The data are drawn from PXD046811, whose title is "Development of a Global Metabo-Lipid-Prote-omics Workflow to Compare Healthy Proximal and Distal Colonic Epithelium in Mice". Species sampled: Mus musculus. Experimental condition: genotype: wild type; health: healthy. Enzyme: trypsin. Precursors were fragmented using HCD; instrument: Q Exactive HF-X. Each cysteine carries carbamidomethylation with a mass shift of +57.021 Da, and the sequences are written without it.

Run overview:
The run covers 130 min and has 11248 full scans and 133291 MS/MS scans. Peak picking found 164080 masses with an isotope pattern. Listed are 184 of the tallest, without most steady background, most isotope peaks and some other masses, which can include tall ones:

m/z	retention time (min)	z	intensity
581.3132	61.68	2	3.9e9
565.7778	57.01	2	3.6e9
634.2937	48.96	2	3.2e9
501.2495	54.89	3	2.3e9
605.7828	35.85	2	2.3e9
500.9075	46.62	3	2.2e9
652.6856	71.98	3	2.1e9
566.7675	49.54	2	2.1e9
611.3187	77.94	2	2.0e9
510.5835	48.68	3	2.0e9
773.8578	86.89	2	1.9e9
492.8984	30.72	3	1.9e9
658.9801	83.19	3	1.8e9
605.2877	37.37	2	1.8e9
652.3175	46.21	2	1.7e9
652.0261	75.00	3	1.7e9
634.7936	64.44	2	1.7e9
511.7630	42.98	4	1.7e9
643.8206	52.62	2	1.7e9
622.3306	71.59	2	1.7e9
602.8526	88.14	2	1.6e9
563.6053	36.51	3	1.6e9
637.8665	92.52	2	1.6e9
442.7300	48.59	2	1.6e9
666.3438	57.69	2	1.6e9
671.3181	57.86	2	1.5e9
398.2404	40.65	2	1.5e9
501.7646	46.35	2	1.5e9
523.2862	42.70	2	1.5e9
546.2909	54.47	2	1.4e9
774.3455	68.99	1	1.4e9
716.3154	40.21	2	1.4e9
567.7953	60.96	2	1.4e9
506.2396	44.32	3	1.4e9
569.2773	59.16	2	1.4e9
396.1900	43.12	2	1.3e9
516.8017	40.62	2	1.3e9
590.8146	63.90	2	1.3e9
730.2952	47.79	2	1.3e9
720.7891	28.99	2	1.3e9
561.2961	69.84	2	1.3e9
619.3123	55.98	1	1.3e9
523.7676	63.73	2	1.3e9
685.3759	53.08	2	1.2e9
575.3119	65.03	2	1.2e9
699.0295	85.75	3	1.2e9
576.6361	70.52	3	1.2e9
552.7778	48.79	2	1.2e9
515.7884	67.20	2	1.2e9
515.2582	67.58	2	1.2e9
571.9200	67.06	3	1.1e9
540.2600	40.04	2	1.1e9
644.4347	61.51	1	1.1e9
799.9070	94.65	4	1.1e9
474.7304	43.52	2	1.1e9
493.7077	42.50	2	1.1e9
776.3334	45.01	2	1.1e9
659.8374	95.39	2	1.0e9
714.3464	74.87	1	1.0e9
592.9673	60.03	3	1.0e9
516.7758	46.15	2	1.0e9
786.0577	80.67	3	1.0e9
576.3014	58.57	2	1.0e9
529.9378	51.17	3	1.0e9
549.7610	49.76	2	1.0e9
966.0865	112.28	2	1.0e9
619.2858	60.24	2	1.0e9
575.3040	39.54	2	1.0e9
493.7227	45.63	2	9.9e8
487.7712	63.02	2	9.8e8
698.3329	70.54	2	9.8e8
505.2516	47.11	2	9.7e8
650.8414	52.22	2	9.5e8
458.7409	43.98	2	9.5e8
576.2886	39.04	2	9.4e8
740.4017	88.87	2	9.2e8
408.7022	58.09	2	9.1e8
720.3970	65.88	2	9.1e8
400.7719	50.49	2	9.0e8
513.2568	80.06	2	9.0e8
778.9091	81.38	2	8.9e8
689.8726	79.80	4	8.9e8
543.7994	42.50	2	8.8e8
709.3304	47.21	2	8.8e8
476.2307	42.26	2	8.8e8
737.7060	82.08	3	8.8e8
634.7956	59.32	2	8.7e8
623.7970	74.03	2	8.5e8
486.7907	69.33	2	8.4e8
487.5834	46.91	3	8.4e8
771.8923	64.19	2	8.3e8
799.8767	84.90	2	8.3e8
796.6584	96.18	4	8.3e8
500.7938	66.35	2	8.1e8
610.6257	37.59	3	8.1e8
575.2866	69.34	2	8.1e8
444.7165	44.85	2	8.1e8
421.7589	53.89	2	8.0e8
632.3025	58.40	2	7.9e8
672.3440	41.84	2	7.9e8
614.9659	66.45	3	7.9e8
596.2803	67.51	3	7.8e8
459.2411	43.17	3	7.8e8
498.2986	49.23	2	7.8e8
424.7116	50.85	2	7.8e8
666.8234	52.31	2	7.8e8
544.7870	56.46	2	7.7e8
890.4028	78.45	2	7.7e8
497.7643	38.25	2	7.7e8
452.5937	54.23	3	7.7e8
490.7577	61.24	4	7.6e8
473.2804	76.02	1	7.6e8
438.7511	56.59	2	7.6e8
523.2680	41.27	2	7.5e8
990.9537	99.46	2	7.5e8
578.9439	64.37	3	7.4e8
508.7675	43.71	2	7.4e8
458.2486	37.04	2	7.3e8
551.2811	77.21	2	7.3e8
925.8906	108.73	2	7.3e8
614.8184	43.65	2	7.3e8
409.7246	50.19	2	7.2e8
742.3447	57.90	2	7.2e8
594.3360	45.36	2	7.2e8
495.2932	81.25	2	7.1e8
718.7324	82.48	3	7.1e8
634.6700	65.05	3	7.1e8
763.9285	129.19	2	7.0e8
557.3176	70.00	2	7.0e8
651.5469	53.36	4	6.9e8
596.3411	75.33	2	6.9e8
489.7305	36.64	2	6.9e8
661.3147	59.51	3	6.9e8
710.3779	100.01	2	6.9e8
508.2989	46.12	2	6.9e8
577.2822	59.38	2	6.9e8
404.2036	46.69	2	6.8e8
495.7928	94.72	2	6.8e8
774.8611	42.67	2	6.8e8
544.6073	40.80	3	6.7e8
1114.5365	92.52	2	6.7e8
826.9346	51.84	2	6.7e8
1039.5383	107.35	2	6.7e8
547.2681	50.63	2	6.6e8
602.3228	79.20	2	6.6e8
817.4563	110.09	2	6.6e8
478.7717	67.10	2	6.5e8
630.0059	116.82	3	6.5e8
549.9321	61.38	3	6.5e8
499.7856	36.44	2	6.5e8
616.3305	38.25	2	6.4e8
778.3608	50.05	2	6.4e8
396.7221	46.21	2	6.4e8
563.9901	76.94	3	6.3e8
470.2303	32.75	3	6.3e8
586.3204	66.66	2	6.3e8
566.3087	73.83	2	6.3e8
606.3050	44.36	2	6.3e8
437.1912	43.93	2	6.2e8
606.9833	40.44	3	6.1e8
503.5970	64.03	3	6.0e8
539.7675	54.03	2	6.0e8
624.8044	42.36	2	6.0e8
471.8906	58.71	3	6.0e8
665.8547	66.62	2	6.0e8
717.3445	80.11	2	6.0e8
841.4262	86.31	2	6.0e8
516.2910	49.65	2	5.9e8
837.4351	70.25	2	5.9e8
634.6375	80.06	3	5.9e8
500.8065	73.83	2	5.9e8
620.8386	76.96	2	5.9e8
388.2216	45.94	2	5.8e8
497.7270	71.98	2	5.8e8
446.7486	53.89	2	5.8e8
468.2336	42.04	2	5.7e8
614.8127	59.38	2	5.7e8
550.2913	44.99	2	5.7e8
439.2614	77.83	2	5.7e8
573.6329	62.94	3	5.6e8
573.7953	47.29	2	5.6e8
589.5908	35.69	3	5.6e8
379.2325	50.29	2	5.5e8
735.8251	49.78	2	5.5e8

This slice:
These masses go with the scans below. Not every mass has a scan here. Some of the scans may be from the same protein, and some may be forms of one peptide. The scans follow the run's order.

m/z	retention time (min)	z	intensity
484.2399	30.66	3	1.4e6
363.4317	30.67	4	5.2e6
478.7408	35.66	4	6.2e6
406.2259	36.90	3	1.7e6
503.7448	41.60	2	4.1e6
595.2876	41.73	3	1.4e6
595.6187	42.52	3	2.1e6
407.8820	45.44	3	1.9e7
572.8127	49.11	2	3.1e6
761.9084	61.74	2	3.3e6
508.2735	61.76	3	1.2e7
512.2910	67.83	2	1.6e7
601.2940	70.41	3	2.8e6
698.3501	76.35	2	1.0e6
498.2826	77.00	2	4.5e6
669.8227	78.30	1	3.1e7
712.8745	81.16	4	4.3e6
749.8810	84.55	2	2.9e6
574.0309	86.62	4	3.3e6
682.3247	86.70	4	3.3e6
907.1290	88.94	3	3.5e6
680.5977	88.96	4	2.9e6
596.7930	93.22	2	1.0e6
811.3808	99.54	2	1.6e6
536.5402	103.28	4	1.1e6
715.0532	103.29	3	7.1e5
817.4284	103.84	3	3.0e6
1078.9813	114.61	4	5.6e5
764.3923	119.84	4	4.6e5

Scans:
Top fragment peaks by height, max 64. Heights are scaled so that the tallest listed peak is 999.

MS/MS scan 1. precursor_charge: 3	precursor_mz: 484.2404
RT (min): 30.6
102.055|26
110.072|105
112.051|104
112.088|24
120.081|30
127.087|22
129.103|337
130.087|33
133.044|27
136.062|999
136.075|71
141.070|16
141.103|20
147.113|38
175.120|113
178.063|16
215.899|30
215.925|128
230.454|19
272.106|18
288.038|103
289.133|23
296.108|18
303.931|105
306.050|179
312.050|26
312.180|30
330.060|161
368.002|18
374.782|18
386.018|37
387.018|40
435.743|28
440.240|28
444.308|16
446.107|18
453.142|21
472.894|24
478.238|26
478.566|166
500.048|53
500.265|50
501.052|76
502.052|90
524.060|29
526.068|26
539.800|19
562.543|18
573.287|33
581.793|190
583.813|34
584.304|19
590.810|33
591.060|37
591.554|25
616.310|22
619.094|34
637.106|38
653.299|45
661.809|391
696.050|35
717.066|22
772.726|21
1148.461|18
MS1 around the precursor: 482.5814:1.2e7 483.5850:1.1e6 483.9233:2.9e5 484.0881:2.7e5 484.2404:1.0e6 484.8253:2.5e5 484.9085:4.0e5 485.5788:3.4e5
Peak identities: [(175.12, "y1 +R"), (444.31, "y3 +LR"), (435.74, "y7(2+)"), (500.27, "y8(2+) +E"), (581.79, "y9(2+) +Y"), (661.81, "y10(2+) +C"), (289.13, "b2 +KC"), (573.29, "y9-NH3(2+)"), (653.30, "y10-NH3(2+)"), (272.11, "b2-NH3"), (136.06, "b2-H2O(2+)"), (478.24, "precursor-H2O(3+)"), (478.57, "precursor-NH3(3+)"), (453.14, "internal CYE"), (102.06, "E immonium"), (110.07, "H immonium"), (112.09, "R-NH3 immonium"), (133.04, "C(cam) immonium"), (136.08, "Y immonium")]
Candidate: KCYEMASHLRR (confidence 0.99)
Source protein: Profilin-1 (Pfn1, P62962)

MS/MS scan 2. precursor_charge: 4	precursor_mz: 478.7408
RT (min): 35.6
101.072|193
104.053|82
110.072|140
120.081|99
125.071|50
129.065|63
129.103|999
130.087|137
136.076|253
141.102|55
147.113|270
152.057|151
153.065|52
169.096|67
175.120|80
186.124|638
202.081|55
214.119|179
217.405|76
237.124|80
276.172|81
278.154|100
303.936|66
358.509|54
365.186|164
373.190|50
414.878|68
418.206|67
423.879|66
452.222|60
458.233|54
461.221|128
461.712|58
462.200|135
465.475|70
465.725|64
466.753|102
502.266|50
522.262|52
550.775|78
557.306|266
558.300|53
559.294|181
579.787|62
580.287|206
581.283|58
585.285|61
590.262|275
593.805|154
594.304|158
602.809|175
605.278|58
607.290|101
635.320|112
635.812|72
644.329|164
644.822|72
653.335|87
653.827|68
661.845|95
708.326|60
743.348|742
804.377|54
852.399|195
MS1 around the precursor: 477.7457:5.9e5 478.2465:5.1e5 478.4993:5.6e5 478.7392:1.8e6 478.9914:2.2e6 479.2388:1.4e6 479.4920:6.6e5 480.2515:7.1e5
Peak identities: [(147.11, "y1 +K"), (278.15, "y2 +M"), (365.19, "y3 +S"), (607.29, "y5 +QN"), (708.33, "y6 +T"), (852.40, "y8 +GS"), (276.17, "b2 +KF"), (466.75, "b7(2+)"), (502.27, "b8(2+) +A"), (559.29, "b10(2+) +GG"), (602.81, "b11(2+) +S"), (653.34, "b12(2+) +T"), (129.10, "y1-H2O"), (130.09, "y1-NH3"), (461.22, "y4-H2O"), (462.20, "y4-NH3"), (590.26, "y5-NH3"), (458.23, "b7-NH3(2+)"), (522.26, "b9-NH3(2+)"), (550.78, "b10-NH3(2+)"), (593.81, "b11-H2O(2+)"), (594.30, "b11-NH3(2+)"), (644.33, "b12-H2O(2+)"), (644.82, "b12-NH3(2+)"), (129.07, "internal AG"), (202.08, "internal NS"), (101.07, "Q immonium"), (104.05, "M immonium"), (110.07, "H immonium"), (120.08, "F immonium"), (136.08, "Y immonium")]
Candidate: KFKVEYHAGGSTQNSMK (confidence 0.99)
Source protein: Adenosine kinase (Adk, P55264)

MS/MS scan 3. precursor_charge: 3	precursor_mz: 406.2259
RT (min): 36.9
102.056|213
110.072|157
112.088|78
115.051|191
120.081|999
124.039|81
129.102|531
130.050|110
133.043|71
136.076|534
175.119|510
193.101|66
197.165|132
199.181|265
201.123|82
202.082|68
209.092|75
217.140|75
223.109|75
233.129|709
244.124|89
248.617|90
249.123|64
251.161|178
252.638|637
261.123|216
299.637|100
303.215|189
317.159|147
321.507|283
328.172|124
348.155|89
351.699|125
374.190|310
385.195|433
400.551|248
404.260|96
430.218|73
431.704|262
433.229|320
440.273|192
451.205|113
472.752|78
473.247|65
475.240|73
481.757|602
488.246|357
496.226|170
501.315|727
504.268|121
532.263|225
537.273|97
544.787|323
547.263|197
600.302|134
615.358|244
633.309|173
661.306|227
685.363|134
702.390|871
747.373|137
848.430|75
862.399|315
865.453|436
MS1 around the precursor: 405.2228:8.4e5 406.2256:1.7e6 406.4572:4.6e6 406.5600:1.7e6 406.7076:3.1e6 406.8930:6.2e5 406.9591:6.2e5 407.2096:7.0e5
Peak identities: [(175.12, "y1 +R"), (303.22, "y2 +K"), (440.27, "y3 +H"), (600.30, "y4 +C"), (747.37, "y5 +F"), (374.19, "y5(2+)"), (862.40, "y6 +D"), (431.70, "y6(2+)"), (488.25, "y7(2+) +I"), (544.79, "y8(2+) +L"), (400.55, "precursor-NH3(3+)"), (110.07, "H immonium"), (112.09, "R-NH3 immonium"), (120.08, "F immonium"), (133.04, "C(cam) immonium")]
Candidate: KLIDFCHKR (confidence 0.99)
Source protein: 1,5-anhydro-D-fructose reductase (Akr1e2, Q9DCT1)
Further peaks fit a co-eluting peptide: GGNRFEPYSNPTKR, charge 4, m/z 406.45; its peaks: b2 115.05, b4 385.20, y3 404.26, y4 501.32, b5 532.26, y5 615.36, b6 661.31, y6 702.39, y7 865.45

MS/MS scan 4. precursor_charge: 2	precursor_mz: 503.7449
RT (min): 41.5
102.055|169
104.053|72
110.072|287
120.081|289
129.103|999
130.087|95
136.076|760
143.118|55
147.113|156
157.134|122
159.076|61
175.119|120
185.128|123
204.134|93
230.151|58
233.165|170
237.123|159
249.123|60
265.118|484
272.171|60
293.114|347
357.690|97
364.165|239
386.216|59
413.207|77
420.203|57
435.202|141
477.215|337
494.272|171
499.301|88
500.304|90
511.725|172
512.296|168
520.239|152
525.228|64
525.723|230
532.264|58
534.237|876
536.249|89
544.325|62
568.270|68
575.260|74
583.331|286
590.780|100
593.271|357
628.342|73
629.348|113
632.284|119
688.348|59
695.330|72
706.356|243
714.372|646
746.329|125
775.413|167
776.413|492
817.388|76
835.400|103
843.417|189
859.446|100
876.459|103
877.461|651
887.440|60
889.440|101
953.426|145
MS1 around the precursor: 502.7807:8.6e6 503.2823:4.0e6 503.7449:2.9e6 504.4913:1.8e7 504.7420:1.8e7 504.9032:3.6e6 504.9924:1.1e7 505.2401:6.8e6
Peak identities: [(175.12, "y1 +R"), (512.30, "y4 +SHL"), (583.33, "y5 +A"), (714.37, "y6 +M"), (357.69, "y6(2+)"), (843.42, "y7 +E"), (293.11, "b2 +YE"), (413.21, "y7-H2O(2+)"), (265.12, "a2"), (102.06, "E immonium"), (104.05, "M immonium"), (110.07, "H immonium"), (136.08, "Y immonium")]
Candidate: YEMASHLR (confidence 0.99)
Source protein: Profilin-1 (Pfn1, P62962)

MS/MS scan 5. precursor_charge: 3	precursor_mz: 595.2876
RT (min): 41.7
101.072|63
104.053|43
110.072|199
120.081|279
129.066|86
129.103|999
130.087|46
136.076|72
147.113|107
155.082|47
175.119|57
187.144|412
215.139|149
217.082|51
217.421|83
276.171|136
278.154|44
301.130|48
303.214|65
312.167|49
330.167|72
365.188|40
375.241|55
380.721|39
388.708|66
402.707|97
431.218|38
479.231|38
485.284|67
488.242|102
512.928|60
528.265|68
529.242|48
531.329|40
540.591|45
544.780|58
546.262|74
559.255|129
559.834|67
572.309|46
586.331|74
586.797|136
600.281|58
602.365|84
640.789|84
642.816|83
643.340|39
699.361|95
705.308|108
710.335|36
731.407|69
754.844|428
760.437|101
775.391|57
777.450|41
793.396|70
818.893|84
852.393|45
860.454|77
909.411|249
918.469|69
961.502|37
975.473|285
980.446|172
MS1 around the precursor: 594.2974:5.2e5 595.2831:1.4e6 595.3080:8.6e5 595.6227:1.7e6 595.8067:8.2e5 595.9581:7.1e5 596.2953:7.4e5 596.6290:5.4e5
Relative to scan 2, the neutral mass is about 128.09 Da lighter. The peaks in common include that scan's y1, y2, y3 and y8. Shifted by that mass, divided by the ion's charge: scan 2's b7(2+) to 402.71 (b6(2+) here).
Peak identities: [(147.11, "y1 +K"), (278.15, "y2 +M"), (365.19, "y3 +S"), (479.23, "y4 +N"), (852.39, "y8"), (909.41, "y9 +G"), (980.45, "y10 +A"), (559.26, "y11(2+) +H"), (640.79, "y12(2+) +Y"), (705.31, "y13(2+) +E"), (754.84, "y14(2+) +V"), (818.89, "y15(2+) +K"), (546.26, "y15(3+)"), (276.17, "b2 +FK"), (375.24, "b3 +V"), (402.71, "b6(2+) +EYH"), (710.34, "b13(2+)"), (129.10, "y1-H2O"), (130.09, "y1-NH3"), (529.24, "internal VEYH"), (101.07, "Q immonium"), (104.05, "M immonium"), (110.07, "H immonium"), (120.08, "F immonium"), (136.08, "Y immonium")]
Candidate: FKVEYHAGGSTQNSMK (confidence 0.99)
Source protein: Adenosine kinase (Adk, P55264)
Further peaks fit a co-eluting peptide: SEITPPPPQPK, charge 2, m/z 595.83; its peaks: b2 217.08, b3 330.17, b4 431.22, b5 528.27, y7 760.44

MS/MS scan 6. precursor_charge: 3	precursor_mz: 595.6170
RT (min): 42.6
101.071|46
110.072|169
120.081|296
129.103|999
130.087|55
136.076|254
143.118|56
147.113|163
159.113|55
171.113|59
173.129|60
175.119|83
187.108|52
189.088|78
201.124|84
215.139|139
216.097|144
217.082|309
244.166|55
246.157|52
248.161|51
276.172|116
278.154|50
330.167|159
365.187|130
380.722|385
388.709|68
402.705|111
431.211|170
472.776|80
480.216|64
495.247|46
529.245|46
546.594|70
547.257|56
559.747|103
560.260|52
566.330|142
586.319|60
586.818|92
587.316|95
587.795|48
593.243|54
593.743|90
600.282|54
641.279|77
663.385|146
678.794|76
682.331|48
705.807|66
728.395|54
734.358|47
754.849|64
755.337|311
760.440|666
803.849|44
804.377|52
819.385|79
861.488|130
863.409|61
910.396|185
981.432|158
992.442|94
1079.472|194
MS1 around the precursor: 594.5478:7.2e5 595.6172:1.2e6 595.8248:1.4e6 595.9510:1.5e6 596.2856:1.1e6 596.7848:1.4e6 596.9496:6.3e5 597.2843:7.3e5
Against scan 5, the neutral mass is about 0.99 Da heavier. Recurring here: scan 5's b2, b6(2+), y1, y2 and y3. Moved by the same mass, divided by the ion's charge: that scan's y4 to 480.22, y9 to 910.40, y10 to 981.43, y11(2+) to 559.75, y12(2+) to 641.28.
Peak identities: [(147.11, "y1 +K"), (278.15, "y2 +M"), (365.19, "y3 +S"), (480.22, "y4 +N[Deamidated]"), (910.40, "y9"), (981.43, "y10 +A"), (559.75, "y11(2+) +H"), (641.28, "y12(2+) +Y"), (705.81, "y13(2+) +E"), (755.34, "y14(2+) +V"), (819.39, "y15(2+) +K"), (546.59, "y15(3+)"), (276.17, "b2 +FK"), (402.71, "b6(2+)"), (495.25, "b9(2+) +AGG"), (129.10, "y1-H2O"), (130.09, "y1-NH3"), (529.25, "internal VEYH"), (101.07, "Q immonium"), (110.07, "H immonium"), (120.08, "F immonium"), (136.08, "Y immonium")]
Candidate: FKVEYHAGGSTQN[Deamidated]SMK (confidence 0.98)
Source protein: Adenosine kinase (Adk, P55264)

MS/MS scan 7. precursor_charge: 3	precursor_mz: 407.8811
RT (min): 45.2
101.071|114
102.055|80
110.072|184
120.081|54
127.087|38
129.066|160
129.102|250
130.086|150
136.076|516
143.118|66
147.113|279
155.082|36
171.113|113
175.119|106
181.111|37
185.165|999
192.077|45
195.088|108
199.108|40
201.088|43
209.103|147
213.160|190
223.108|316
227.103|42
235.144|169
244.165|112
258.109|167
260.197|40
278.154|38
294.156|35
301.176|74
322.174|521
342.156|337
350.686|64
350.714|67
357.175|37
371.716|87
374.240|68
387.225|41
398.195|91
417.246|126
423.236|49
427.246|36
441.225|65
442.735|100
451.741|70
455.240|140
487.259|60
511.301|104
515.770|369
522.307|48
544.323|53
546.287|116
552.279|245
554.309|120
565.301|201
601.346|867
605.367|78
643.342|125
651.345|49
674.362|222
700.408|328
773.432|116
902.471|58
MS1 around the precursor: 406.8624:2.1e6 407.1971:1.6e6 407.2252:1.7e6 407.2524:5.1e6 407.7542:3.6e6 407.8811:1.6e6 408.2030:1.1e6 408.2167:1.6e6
Peak identities: [(175.12, "y1 +R"), (902.47, "y7"), (451.74, "y7(2+)"), (350.69, "b5(2+)"), (442.74, "b7(2+) +SP"), (110.07, "H immonium"), (136.08, "Y immonium")]
Candidate: RYHRSSPYR (confidence 0.50)
Source protein: Histone-lysine N-methyltransferase SETD2 (Setd2, E9Q5F9), if the peptide is right

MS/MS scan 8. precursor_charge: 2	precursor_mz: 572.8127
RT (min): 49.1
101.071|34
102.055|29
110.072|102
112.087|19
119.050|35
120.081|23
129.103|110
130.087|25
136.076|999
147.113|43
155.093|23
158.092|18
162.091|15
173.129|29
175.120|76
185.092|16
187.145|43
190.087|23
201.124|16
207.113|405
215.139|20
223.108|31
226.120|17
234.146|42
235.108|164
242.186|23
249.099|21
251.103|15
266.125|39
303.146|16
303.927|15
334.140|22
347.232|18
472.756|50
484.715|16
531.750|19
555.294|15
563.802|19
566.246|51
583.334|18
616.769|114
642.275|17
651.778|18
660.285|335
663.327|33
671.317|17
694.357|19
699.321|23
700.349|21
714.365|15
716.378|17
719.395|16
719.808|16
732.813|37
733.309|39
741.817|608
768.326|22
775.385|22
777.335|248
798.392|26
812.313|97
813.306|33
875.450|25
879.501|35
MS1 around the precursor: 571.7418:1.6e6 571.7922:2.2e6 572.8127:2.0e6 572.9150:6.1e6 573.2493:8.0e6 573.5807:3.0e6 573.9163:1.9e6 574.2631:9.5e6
Peak identities: [(147.11, "y1 +K"), (234.15, "y2 +S"), (347.23, "y3 +L"), (879.50, "y9"), (266.13, "b2 +HQ"), (699.32, "b7"), (798.39, "b8 +V"), (129.10, "y1-H2O"), (130.09, "y1-NH3"), (249.10, "b2-NH3"), (563.80, "precursor-H2O(2+)"), (101.07, "Q immonium"), (110.07, "H immonium"), (120.08, "F immonium")]
Candidate: HQSFGAAVLSK (confidence 0.90)
Source protein: Rho guanine nucleotide exchange factor 16 (Arhgef16, Q3U5C8)

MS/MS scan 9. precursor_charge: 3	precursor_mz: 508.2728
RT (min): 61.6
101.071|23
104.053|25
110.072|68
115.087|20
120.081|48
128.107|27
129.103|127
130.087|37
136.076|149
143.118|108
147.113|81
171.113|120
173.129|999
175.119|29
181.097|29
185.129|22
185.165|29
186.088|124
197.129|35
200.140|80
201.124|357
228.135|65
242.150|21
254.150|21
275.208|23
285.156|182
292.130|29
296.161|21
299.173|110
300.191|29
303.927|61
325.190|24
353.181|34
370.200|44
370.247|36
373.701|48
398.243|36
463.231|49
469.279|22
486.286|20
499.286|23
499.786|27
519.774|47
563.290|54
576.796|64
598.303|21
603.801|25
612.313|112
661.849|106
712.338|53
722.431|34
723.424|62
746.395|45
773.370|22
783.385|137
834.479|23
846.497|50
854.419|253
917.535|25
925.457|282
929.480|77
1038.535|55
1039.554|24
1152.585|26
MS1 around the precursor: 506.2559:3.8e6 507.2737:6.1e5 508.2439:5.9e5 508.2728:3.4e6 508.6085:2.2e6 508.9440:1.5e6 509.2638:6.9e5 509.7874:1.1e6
Peak identities: [(147.11, "y1 +K"), (275.21, "y2 +K"), (598.30, "y4 +CY"), (712.34, "y5 +N"), (783.39, "y6 +A"), (854.42, "y7 +A"), (925.46, "y8 +A"), (463.23, "y8(2+)"), (1038.54, "y9 +L"), (519.77, "y9(2+)"), (1152.59, "y10 +N"), (576.80, "y10(2+)"), (612.31, "y11(2+) +A"), (661.85, "y12(2+) +V"), (201.12, "b2 +SL"), (300.19, "b3 +V"), (129.10, "y1-H2O"), (130.09, "y1-NH3"), (603.80, "y11-NH3(2+)"), (173.13, "a2"), (143.12, "internal VA-CO"), (171.11, "internal VA"), (185.13, "internal LA"), (186.09, "internal AN"), (200.14, "internal NL-CO"), (228.14, "internal NL"), (285.16, "internal VAN"), (299.17, "internal ANL"), (398.24, "internal LVAN"), (136.08, "Y immonium")]
Candidate: SLVANLAAANCYKK (confidence 0.99)
Source protein: Adenosine kinase (Adk, P55264)

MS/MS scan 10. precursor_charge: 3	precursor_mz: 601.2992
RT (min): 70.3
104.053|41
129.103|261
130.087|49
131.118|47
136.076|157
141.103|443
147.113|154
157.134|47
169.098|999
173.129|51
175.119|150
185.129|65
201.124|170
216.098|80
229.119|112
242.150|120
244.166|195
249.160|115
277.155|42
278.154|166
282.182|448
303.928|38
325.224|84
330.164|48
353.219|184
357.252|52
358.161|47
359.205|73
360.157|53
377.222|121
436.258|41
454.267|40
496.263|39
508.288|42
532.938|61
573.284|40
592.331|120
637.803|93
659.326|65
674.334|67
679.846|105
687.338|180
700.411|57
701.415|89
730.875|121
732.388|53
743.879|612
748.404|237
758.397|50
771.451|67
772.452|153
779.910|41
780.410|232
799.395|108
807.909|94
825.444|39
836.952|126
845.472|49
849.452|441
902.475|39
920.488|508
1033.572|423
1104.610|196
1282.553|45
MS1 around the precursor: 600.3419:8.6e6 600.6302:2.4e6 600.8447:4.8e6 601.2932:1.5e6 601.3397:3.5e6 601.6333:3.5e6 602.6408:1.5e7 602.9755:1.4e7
Peak identities: nothing assigned
Candidate: unidentified

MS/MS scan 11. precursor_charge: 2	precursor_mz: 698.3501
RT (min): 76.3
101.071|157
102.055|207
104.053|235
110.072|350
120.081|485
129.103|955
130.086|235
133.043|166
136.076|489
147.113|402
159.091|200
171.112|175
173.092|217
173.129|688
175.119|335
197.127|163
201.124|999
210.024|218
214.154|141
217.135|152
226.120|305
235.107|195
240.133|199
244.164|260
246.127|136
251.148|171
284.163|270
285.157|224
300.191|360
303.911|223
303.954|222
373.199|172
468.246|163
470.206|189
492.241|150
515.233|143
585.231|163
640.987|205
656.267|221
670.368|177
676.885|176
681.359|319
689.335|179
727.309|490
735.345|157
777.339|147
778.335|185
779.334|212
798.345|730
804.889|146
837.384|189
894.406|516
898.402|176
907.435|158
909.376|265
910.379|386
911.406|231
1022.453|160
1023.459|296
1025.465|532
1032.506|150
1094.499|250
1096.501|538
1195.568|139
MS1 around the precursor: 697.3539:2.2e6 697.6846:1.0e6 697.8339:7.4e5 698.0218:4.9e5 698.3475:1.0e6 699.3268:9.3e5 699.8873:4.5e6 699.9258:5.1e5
Compared with scan 9, this peptide measures about 127.11 Da lighter. The peaks in common include that scan's b2, b3 and y1. Shifted by that mass: scan 9's y5 to 585.23 (y4 here), y6 to 656.27 (y5 here), y7 to 727.31 (y6 here), y8 to 798.35 (y7 here), y10 to 1025.47 (y9 here).
Peak identities: [(147.11, "y1 +K"), (470.21, "y3 +CY"), (585.23, "y4 +N[Deamidated]"), (656.27, "y5 +A"), (727.31, "y6 +A"), (798.35, "y7 +A"), (1025.47, "y9 +NL"), (1096.50, "y10 +A"), (1195.57, "y11 +V"), (201.12, "b2 +SL"), (300.19, "b3 +V"), (129.10, "y1-H2O"), (130.09, "y1-NH3"), (894.41, "y8-NH3"), (468.25, "b5-NH3"), (173.13, "a2"), (689.34, "precursor-H2O(2+)"), (285.16, "internal VAN"), (133.04, "C(cam) immonium"), (136.08, "Y immonium")]
Candidate: SLVANLAAAN[Deamidated]CYK (confidence 0.99)
Source protein: Adenosine kinase (Adk, P55264)

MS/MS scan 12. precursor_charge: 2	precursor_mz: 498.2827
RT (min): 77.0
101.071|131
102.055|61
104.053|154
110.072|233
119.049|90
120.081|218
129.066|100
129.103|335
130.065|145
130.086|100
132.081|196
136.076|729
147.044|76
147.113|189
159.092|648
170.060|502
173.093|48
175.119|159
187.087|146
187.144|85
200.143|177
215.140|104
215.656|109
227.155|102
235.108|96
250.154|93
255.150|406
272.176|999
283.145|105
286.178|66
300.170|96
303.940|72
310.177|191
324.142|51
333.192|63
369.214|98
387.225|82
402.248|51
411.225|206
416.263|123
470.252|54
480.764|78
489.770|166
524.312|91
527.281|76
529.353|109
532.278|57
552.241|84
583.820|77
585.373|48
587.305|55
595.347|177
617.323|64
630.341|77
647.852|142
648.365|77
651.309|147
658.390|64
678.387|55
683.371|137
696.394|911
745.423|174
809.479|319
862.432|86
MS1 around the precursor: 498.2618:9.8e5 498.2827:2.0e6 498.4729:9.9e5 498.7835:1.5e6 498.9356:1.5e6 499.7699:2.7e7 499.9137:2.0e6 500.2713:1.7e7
Peak identities: [(147.11, "y1 +K"), (310.18, "y2 +Y"), (411.23, "y3 +T"), (524.31, "y4 +L"), (595.35, "y5 +A"), (696.39, "y6 +T"), (809.48, "y7 +I"), (300.17, "b2 +WI"), (129.10, "y1-H2O"), (130.09, "y1-NH3"), (678.39, "y6-H2O"), (272.18, "a2"), (489.77, "precursor-NH3(2+)"), (173.09, "internal TA"), (187.14, "internal IT-CO"), (215.14, "internal IT"), (286.18, "internal ITA"), (387.23, "internal TALT"), (136.08, "Y immonium"), (159.09, "W immonium")]
Candidate: WITALTYK (confidence 0.99)
Source protein: Rho guanine nucleotide exchange factor 16 (Arhgef16, Q3U5C8)
Further peaks fit a co-eluting peptide: EGHVEVVSELLQR, charge 3, m/z 498.93; its peaks: y1 175.12, y3 416.26, b5 552.24, b6 651.31, y5 658.39, y6 745.42

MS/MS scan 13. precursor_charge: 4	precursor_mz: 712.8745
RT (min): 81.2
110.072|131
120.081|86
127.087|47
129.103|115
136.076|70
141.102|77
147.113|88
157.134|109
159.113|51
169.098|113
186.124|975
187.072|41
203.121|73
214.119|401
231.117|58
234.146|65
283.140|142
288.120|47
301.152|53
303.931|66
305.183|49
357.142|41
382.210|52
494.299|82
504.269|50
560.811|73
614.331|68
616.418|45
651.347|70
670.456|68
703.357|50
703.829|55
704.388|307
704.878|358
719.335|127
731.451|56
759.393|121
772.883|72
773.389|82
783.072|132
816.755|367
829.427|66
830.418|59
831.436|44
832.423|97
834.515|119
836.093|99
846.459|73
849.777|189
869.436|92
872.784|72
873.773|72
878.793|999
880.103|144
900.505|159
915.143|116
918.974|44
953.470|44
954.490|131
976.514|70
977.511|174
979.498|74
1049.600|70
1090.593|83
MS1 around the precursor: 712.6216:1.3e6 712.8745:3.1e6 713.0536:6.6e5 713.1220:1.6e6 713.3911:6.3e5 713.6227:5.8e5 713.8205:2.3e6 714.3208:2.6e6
Peak identities: [(147.11, "y1 +K"), (616.42, "y5"), (977.51, "y8 +MDD"), (1090.59, "y9 +L"), (614.33, "y10(2+) +H"), (759.39, "y21(3+)"), (783.07, "y22(3+) +A"), (816.76, "y23(3+) +T"), (849.78, "y24(3+) +V"), (878.79, "y25(3+) +S"), (214.12, "b2 +NV"), (301.15, "b3 +S"), (129.10, "y1-H2O"), (283.14, "b3-H2O"), (382.21, "b4-H2O"), (186.12, "a2"), (110.07, "H immonium"), (120.08, "F immonium"), (136.08, "Y immonium")]
Candidate: NVSVTAYRPLGGSGGGFHLMDDTVIRK at M+1 (confidence 0.99)
Source protein: 1,5-anhydro-D-fructose reductase (Akr1e2, Q9DCT1)

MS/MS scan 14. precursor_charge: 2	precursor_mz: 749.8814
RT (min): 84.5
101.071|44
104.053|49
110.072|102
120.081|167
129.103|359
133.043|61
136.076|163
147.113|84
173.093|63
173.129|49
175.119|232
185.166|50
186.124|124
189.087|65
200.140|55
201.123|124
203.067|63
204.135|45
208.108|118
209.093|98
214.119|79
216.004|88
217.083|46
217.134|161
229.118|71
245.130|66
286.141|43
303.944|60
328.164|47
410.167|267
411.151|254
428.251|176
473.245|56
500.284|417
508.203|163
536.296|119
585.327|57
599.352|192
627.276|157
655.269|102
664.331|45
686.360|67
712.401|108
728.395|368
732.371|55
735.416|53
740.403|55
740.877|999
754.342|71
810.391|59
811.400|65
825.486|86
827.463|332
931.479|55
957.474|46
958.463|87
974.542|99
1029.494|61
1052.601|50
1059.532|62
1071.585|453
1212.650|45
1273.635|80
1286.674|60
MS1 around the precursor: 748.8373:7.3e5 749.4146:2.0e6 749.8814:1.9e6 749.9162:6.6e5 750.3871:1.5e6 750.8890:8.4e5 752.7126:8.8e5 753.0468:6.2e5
Peak identities: [(175.12, "y1 +R"), (500.28, "y4 +PLD"), (599.35, "y5 +V"), (728.40, "y6 +E"), (827.46, "y7 +V"), (1071.59, "y9 +PF"), (536.30, "y9(2+)"), (1273.64, "y11 +SD"), (208.11, "b2-H2O"), (209.09, "b2-NH3"), (410.17, "b4-H2O"), (411.15, "b4-NH3"), (508.20, "b5-NH3"), (655.27, "b6-NH3"), (754.34, "b7-NH3"), (101.07, "a1"), (740.88, "precursor-H2O(2+)"), (201.12, "internal VE-CO"), (203.07, "internal SD"), (217.13, "internal PF-CO"), (229.12, "internal VE"), (245.13, "internal PF"), (120.08, "F immonium")]
Candidate: QPSDPFVEVPLDR (confidence 0.99)
Source protein: Cell cycle control protein 50B (Tmem30b, Q8BHG3)
Further peaks fit a co-eluting peptide: NVNIQNFHISWK, charge 2, m/z 750.39; its peaks: y1 147.11, b2 214.12, b3 328.16, y7 931.48, y8 1059.53, y10 1286.67

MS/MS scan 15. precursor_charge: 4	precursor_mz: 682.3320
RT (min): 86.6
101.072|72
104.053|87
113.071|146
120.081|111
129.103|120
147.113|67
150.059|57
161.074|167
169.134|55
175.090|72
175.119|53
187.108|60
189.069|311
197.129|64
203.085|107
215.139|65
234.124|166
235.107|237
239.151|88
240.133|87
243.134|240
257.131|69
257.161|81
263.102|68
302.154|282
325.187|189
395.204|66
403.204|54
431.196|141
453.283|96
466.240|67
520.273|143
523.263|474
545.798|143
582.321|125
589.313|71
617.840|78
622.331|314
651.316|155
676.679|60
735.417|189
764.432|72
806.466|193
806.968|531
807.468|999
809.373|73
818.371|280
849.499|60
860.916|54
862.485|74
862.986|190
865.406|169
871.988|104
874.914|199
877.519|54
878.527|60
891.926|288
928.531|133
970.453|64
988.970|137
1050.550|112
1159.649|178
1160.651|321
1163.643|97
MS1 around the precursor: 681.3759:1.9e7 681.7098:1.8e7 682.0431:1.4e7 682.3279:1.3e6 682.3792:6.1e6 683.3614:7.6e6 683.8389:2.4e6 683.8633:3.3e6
Peak identities: [(147.11, "y1 +K"), (520.27, "y5"), (651.32, "y6 +M"), (865.41, "y8 +DV"), (818.37, "b14(2+)"), (874.91, "b15(2+) +I"), (988.97, "b17(2+) +LD"), (129.10, "y1-H2O"), (257.16, "y2-H2O"), (809.37, "b14-H2O(2+)"), (101.07, "Q immonium"), (104.05, "M immonium"), (120.08, "F immonium")]
Candidate: ATMTQTEHHHLFSNILDVMSASQK (confidence 0.90)
Source protein: Rho guanine nucleotide exchange factor 16 (Arhgef16, Q3U5C8)

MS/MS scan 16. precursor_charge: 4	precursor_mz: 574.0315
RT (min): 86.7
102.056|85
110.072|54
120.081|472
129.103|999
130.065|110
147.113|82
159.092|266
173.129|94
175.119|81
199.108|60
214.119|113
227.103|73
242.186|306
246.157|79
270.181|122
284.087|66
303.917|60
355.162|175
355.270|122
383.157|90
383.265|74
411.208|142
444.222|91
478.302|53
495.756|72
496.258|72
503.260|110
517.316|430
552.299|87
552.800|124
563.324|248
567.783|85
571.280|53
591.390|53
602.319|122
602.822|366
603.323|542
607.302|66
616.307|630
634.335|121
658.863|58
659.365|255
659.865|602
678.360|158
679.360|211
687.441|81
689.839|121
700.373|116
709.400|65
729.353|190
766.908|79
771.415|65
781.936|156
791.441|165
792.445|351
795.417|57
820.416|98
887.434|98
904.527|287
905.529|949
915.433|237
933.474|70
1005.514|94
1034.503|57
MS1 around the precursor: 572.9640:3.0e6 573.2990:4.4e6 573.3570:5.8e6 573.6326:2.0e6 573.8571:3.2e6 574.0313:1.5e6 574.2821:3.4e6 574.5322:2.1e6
Peak identities: [(175.12, "y1 +R"), (700.37, "y6"), (771.42, "y7 +A"), (1005.51, "y9 +SF"), (503.26, "y9(2+)"), (567.78, "y10(2+) +E"), (616.31, "y11(2+) +P"), (411.21, "y11(3+)"), (689.84, "y12(2+) +F"), (571.28, "b5"), (729.35, "b7 +TG"), (915.43, "b8 +W"), (607.30, "y11-H2O(2+)"), (887.43, "a8"), (102.06, "E immonium"), (110.07, "H immonium"), (120.08, "F immonium"), (159.09, "W immonium")]
Candidate: LRDGETGWFPESFAHSITSR (confidence 0.99)
Source protein: Rho guanine nucleotide exchange factor 16 (Arhgef16, Q3U5C8)

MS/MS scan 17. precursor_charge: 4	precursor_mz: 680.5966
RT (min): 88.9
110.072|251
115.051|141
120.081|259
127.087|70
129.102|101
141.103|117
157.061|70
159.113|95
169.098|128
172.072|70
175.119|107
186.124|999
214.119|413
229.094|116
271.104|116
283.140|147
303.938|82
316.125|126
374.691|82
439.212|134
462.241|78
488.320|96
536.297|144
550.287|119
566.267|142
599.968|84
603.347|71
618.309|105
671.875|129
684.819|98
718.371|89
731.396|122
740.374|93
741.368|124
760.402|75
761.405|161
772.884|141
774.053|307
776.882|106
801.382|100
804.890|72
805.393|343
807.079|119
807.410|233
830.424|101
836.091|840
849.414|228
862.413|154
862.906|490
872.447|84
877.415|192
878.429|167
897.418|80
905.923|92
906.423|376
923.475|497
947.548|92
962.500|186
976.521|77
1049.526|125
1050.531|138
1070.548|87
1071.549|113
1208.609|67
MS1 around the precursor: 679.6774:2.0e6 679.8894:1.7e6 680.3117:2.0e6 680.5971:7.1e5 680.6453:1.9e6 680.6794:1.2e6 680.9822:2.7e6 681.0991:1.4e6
Peak identities: [(175.12, "y1 +R"), (488.32, "y4 +TVI"), (603.35, "y5 +D"), (718.37, "y6 +D"), (849.41, "y7 +M"), (962.50, "y8 +L"), (550.29, "y9(2+) +H"), (740.37, "y21(3+)"), (774.05, "y22(3+) +T"), (807.08, "y23(3+) +V"), (836.09, "y24(3+) +S"), (214.12, "b2 +NV"), (801.38, "y16-NH3(2+)"), (283.14, "b3-H2O"), (186.12, "a2"), (115.05, "internal GG"), (172.07, "internal GGG"), (110.07, "H immonium"), (120.08, "F immonium"), (807.41, "y23(3+) isotope")]
Candidate: NVSVTAYRPLGGSGGGFHLMDDTVIR (confidence 0.90)
Source protein: 1,5-anhydro-D-fructose reductase (Akr1e2, Q9DCT1)

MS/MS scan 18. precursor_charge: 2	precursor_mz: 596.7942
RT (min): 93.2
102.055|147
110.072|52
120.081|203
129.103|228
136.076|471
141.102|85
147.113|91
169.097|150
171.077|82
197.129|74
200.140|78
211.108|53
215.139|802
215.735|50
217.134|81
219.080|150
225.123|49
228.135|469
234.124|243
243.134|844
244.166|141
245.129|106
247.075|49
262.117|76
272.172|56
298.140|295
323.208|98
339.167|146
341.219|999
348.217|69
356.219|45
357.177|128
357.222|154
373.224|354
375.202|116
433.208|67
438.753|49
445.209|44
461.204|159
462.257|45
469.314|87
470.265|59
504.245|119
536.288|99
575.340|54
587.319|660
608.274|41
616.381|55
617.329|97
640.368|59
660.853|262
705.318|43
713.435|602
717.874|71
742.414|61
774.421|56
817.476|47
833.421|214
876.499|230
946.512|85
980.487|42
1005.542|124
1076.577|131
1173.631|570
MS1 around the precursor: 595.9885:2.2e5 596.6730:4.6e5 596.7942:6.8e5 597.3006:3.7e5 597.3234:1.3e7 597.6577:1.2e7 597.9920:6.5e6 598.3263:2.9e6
Peak identities: [(147.11, "y1 +K"), (462.26, "y4 +SLD"), (575.34, "y5 +L"), (817.48, "y7 +EL"), (946.51, "y8 +E"), (247.08, "b2 +DM"), (129.10, "y1-H2O"), (219.08, "a2"), (102.06, "E immonium")]
Candidate: DMEELLSLDK (confidence 0.90)
Source protein: 1,5-anhydro-D-fructose reductase (Akr1e2, Q9DCT1)
Further peaks fit a co-eluting peptide: IEINFPAEYPFKPPK, charge 3, m/z 597.32; its peaks: b2 243.13, y2 244.17, y3 341.22, b3 356.22, y4 469.31, b4 470.27, y5 616.38, b5 617.33, y6 713.44, y7 876.50, y8 1005.54, y9 1076.58, y10 1173.63

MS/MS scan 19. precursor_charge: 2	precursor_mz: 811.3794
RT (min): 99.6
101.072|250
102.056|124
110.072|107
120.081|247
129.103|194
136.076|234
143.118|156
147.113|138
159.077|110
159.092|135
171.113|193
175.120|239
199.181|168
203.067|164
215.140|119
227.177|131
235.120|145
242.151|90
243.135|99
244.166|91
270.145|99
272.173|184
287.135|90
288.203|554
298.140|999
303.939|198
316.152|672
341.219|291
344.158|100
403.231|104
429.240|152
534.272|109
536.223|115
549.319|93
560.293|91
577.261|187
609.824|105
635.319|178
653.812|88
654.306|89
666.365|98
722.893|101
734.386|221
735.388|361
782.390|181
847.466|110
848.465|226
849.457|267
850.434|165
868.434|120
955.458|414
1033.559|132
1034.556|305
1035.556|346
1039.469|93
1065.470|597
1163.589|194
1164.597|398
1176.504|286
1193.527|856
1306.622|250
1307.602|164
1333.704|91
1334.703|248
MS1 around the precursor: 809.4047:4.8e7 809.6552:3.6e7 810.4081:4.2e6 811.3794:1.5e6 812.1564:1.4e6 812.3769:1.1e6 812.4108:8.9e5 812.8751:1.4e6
Peak identities: [(175.12, "y1 +R"), (288.20, "y2 +L"), (403.23, "y3 +D"), (534.27, "y4 +M"), (635.32, "y5 +T"), (782.39, "y6 +F"), (1065.47, "y9 +D[Dehydrated]GE"), (1193.53, "y10 +Q"), (1306.62, "y11 +L"), (653.81, "y11(2+)"), (203.07, "b2 +DS"), (316.15, "b3 +L"), (429.24, "b4 +L"), (654.31, "b6 +QD[Dehydrated]"), (1176.50, "y10-NH3"), (298.14, "b3-H2O"), (199.18, "internal LL-CO"), (227.18, "internal LL"), (242.15, "internal LQ"), (101.07, "Q immonium"), (102.06, "E immonium"), (120.08, "F immonium")]
Candidate: DSLLQD[Dehydrated]GEFTMDLR (confidence 0.65) / DSLLQDGE[Dehydrated]FTMDLR (confidence 0.20)
Positional isomers that this scan does not fully resolve.
Source protein: Profilin-1 (Pfn1, P62962)

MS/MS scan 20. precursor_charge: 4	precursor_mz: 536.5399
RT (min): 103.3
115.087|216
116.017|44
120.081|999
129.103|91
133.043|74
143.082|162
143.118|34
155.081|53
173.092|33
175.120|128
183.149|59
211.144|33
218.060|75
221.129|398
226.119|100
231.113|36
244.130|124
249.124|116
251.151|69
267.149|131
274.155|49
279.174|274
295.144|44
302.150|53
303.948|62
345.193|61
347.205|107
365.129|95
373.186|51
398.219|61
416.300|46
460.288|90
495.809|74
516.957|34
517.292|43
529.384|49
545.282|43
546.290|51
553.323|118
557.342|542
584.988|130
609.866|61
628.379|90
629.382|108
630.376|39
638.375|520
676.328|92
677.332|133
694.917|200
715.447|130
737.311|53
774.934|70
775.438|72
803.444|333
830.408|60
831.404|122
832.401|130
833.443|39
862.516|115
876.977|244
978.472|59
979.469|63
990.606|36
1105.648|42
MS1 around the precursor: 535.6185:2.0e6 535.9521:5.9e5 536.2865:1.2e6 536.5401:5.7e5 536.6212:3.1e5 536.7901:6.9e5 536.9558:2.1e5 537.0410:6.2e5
Peak identities: [(175.12, "y1 +R"), (416.30, "y3 +LK"), (529.38, "y4 +I"), (715.45, "y6 +GE"), (862.52, "y7 +F"), (990.61, "y8 +K"), (495.81, "y8(2+)"), (1105.65, "y9 +D"), (553.32, "y9(2+)"), (609.87, "y10(2+) +I"), (638.38, "y11(2+) +G"), (694.92, "y12(2+) +I"), (774.93, "y13(2+) +C"), (516.96, "y13(3+)"), (803.44, "y14(2+) +G"), (876.98, "y15(2+) +F"), (584.99, "y15(3+)"), (143.08, "b2 +AA"), (244.13, "b3 +T"), (226.12, "b3-H2O"), (373.19, "b4-H2O"), (737.31, "b7-H2O"), (115.09, "a2"), (155.08, "internal AT-H2O"), (173.09, "internal AT"), (218.06, "internal GC"), (221.13, "internal TF-CO"), (231.11, "internal TF-H2O"), (249.12, "internal TF"), (267.15, "internal FF-CO"), (295.14, "internal FF"), (365.13, "internal FGC"), (120.08, "F immonium"), (133.04, "C(cam) immonium"), (517.29, "y13(3+) isotope"), (775.44, "y13(2+) isotope")]
Candidate: AATFFGCIGIDKFGEILKR (confidence 0.99)
Source protein: Adenosine kinase (Adk, P55264)
Further peaks fit a co-eluting peptide: LHFFMPGFAPLTAR, charge 3, m/z 535.62; its peaks: b2 251.15, y3 347.21, b3 398.22, y4 460.29, y5 557.34, y6 628.38, b5 676.33, b7 830.41

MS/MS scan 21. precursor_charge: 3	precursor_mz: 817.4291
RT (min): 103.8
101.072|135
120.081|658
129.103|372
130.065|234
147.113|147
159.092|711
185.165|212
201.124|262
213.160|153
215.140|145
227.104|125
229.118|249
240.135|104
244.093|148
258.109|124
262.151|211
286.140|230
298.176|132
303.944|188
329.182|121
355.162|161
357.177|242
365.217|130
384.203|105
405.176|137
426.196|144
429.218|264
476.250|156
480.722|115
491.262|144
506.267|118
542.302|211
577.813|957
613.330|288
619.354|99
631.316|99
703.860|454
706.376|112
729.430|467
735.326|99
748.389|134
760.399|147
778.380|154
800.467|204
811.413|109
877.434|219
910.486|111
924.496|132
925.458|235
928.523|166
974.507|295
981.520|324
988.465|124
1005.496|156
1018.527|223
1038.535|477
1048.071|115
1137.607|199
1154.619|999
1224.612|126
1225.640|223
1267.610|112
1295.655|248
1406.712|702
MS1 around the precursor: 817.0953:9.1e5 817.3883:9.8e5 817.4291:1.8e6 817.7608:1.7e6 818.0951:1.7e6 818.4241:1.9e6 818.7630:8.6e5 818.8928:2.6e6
Peak identities: nothing assigned
Candidate: no peptide assigned

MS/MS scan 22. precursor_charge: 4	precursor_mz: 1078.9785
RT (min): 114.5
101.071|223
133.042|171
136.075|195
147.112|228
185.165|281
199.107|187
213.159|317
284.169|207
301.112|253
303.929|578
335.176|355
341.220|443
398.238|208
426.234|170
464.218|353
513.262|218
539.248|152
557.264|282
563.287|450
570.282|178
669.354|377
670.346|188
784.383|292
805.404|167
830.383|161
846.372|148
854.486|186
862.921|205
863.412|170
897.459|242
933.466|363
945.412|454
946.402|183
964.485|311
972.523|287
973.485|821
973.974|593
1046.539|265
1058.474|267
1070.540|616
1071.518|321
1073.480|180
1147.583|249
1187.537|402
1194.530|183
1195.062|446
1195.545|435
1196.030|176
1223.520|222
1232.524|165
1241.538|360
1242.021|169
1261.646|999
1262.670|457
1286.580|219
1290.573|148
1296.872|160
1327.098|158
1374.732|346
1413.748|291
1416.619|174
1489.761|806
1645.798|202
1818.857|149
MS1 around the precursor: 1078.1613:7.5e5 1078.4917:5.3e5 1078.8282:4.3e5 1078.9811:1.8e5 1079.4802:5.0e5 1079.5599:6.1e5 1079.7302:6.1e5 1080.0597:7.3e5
Peak identities: [(147.11, "y1 +K"), (284.17, "y2 +H"), (557.26, "y5 +TGD"), (670.35, "y6 +L"), (830.38, "y7 +C"), (945.41, "y8 +D"), (1058.47, "y9 +I"), (1187.54, "y10 +E"), (1286.58, "y11 +V"), (199.11, "b2 +TP"), (426.23, "b4 +NL"), (1290.57, "b23(2+)"), (539.25, "y5-H2O"), (1232.52, "b22-NH3(2+)"), (133.04, "C(cam) immonium"), (136.08, "Y immonium")]
Candidate: TPNLGYSFETNSGNPFHYFSYGVACSEVEIDCLTGDHK (confidence 0.90)
Source protein: Xanthine dehydrogenase/oxidase (Xdh, Q00519)
Further peaks fit a co-eluting peptide: VIQGDGVDINTLQEIVEGMK, charge 2, m/z 1079.55; its peaks: b2 213.16, y3 335.18, b4 398.24, y4 464.22, b5 513.26, y5 563.29, b6 570.28, b7 669.35, b8 784.38, y7 805.40, b9 897.46, y8 933.47, y11 1261.65, y12 1374.73

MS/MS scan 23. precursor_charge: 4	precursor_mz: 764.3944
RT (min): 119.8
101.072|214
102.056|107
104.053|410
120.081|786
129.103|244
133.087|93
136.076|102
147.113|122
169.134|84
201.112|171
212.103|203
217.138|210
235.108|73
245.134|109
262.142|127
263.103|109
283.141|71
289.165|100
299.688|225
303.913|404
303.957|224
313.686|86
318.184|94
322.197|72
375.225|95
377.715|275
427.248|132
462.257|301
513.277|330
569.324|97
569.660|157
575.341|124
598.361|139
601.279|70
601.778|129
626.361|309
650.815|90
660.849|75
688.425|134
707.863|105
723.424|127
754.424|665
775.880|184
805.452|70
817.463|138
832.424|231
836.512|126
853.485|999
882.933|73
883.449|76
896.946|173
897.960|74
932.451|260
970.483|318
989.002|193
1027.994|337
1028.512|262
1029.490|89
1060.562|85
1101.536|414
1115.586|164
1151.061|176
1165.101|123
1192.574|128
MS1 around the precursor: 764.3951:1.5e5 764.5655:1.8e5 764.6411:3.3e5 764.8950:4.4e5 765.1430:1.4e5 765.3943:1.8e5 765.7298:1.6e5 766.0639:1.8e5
Compared with scan 18, this peptide measures about 1861.97 Da heavier. The peaks in common include scan 18's y1, y4, y5 and y7.
Peak identities: [(147.11, "y1 +K"), (262.14, "y2 +D"), (375.23, "y3 +L"), (462.26, "y4 +S"), (575.34, "y5 +L"), (688.43, "y6 +L"), (817.46, "y7 +E"), (1192.57, "y10 +DME"), (660.85, "y11(2+) +K"), (775.88, "y13(2+) +TE"), (832.42, "y14(2+) +L"), (896.95, "y15(2+) +E"), (970.48, "y16(2+) +F"), (1027.99, "y17(2+) +D"), (1101.54, "y18(2+) +F"), (1151.06, "y19(2+) +V"), (513.28, "b4"), (626.36, "b5 +I"), (313.69, "b5(2+)"), (754.42, "b6 +Q"), (377.72, "b6(2+)"), (853.49, "b7 +V"), (427.25, "b7(2+)"), (1115.59, "b9 +FD"), (129.10, "y1-H2O"), (235.11, "internal FD-CO"), (263.10, "internal FD"), (101.07, "Q immonium"), (102.06, "E immonium"), (104.05, "M immonium"), (120.08, "F immonium")]
Candidate: IRENIQVFDFELTEKDMEELLSLDK (confidence 0.90)
Source protein: 1,5-anhydro-D-fructose reductase (Akr1e2, Q9DCT1)

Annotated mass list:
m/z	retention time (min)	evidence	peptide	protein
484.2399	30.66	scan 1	KCYEMASHLRR	Pfn1
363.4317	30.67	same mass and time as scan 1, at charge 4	KCYEMASHLRR	Pfn1
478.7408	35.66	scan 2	KFKVEYHAGGSTQNSMK	Adk
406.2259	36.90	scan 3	KLIDFCHKR	Akr1e2
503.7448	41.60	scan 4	YEMASHLR	Pfn1
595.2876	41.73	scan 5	FKVEYHAGGSTQNSMK	Adk
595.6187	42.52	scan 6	FKVEYHAGGSTQN[Deamidated]SMK	Adk
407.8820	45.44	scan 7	RYHRSSPYR (uncertain)	Setd2, if the peptide is right
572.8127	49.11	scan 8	HQSFGAAVLSK	Arhgef16
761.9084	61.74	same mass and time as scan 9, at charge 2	SLVANLAAANCYKK	Adk
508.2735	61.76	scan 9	SLVANLAAANCYKK	Adk
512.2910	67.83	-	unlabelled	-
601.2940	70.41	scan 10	unlabelled	-
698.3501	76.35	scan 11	SLVANLAAAN[Deamidated]CYK	Adk
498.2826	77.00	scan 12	WITALTYK	Arhgef16
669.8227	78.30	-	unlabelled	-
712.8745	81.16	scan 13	NVSVTAYRPLGGSGGGFHLMDDTVIRK at M+1	Akr1e2
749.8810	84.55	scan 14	QPSDPFVEVPLDR	Tmem30b
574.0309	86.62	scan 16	LRDGETGWFPESFAHSITSR	Arhgef16
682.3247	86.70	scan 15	ATMTQTEHHHLFSNILDVMSASQK	Arhgef16
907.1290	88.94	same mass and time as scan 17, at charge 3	NVSVTAYRPLGGSGGGFHLMDDTVIR	Akr1e2
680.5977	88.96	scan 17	NVSVTAYRPLGGSGGGFHLMDDTVIR	Akr1e2
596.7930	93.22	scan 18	DMEELLSLDK	Akr1e2
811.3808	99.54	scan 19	DSLLQD[Dehydrated]GEFTMDLR (site uncertain)	Pfn1
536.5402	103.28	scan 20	AATFFGCIGIDKFGEILKR	Adk
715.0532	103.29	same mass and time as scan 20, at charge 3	AATFFGCIGIDKFGEILKR	Adk
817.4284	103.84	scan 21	unlabelled	-
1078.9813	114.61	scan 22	TPNLGYSFETNSGNPFHYFSYGVACSEVEIDCLTGDHK	Xdh
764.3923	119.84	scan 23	IRENIQVFDFELTEKDMEELLSLDK	Akr1e2

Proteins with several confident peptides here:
- Scans 1, 4 and 19: 3 peptides of Profilin-1 (Pfn1, P62962). These scans cover residues 76-89 and 127-137 of its 140 residues.
- Scans 2, 5, 6, 9, 11 and 20: 5 peptides of Adenosine kinase (Adk, P55264). These scans cover residues 71-87, 99-117 and 149-162 of its 361 residues.
- Scans 3, 13, 17, 18 and 23: 5 peptides of 1,5-anhydro-D-fructose reductase (Akr1e2, Q9DCT1). These scans cover residues 186-221 and 255-279 of its 301 residues.
- Scans 8, 12, 15 and 16: 4 peptides of Rho guanine nucleotide exchange factor 16 (Arhgef16, Q3U5C8). These scans cover residues 109-119, 322-345, 615-622 and 675-694 of its 713 residues.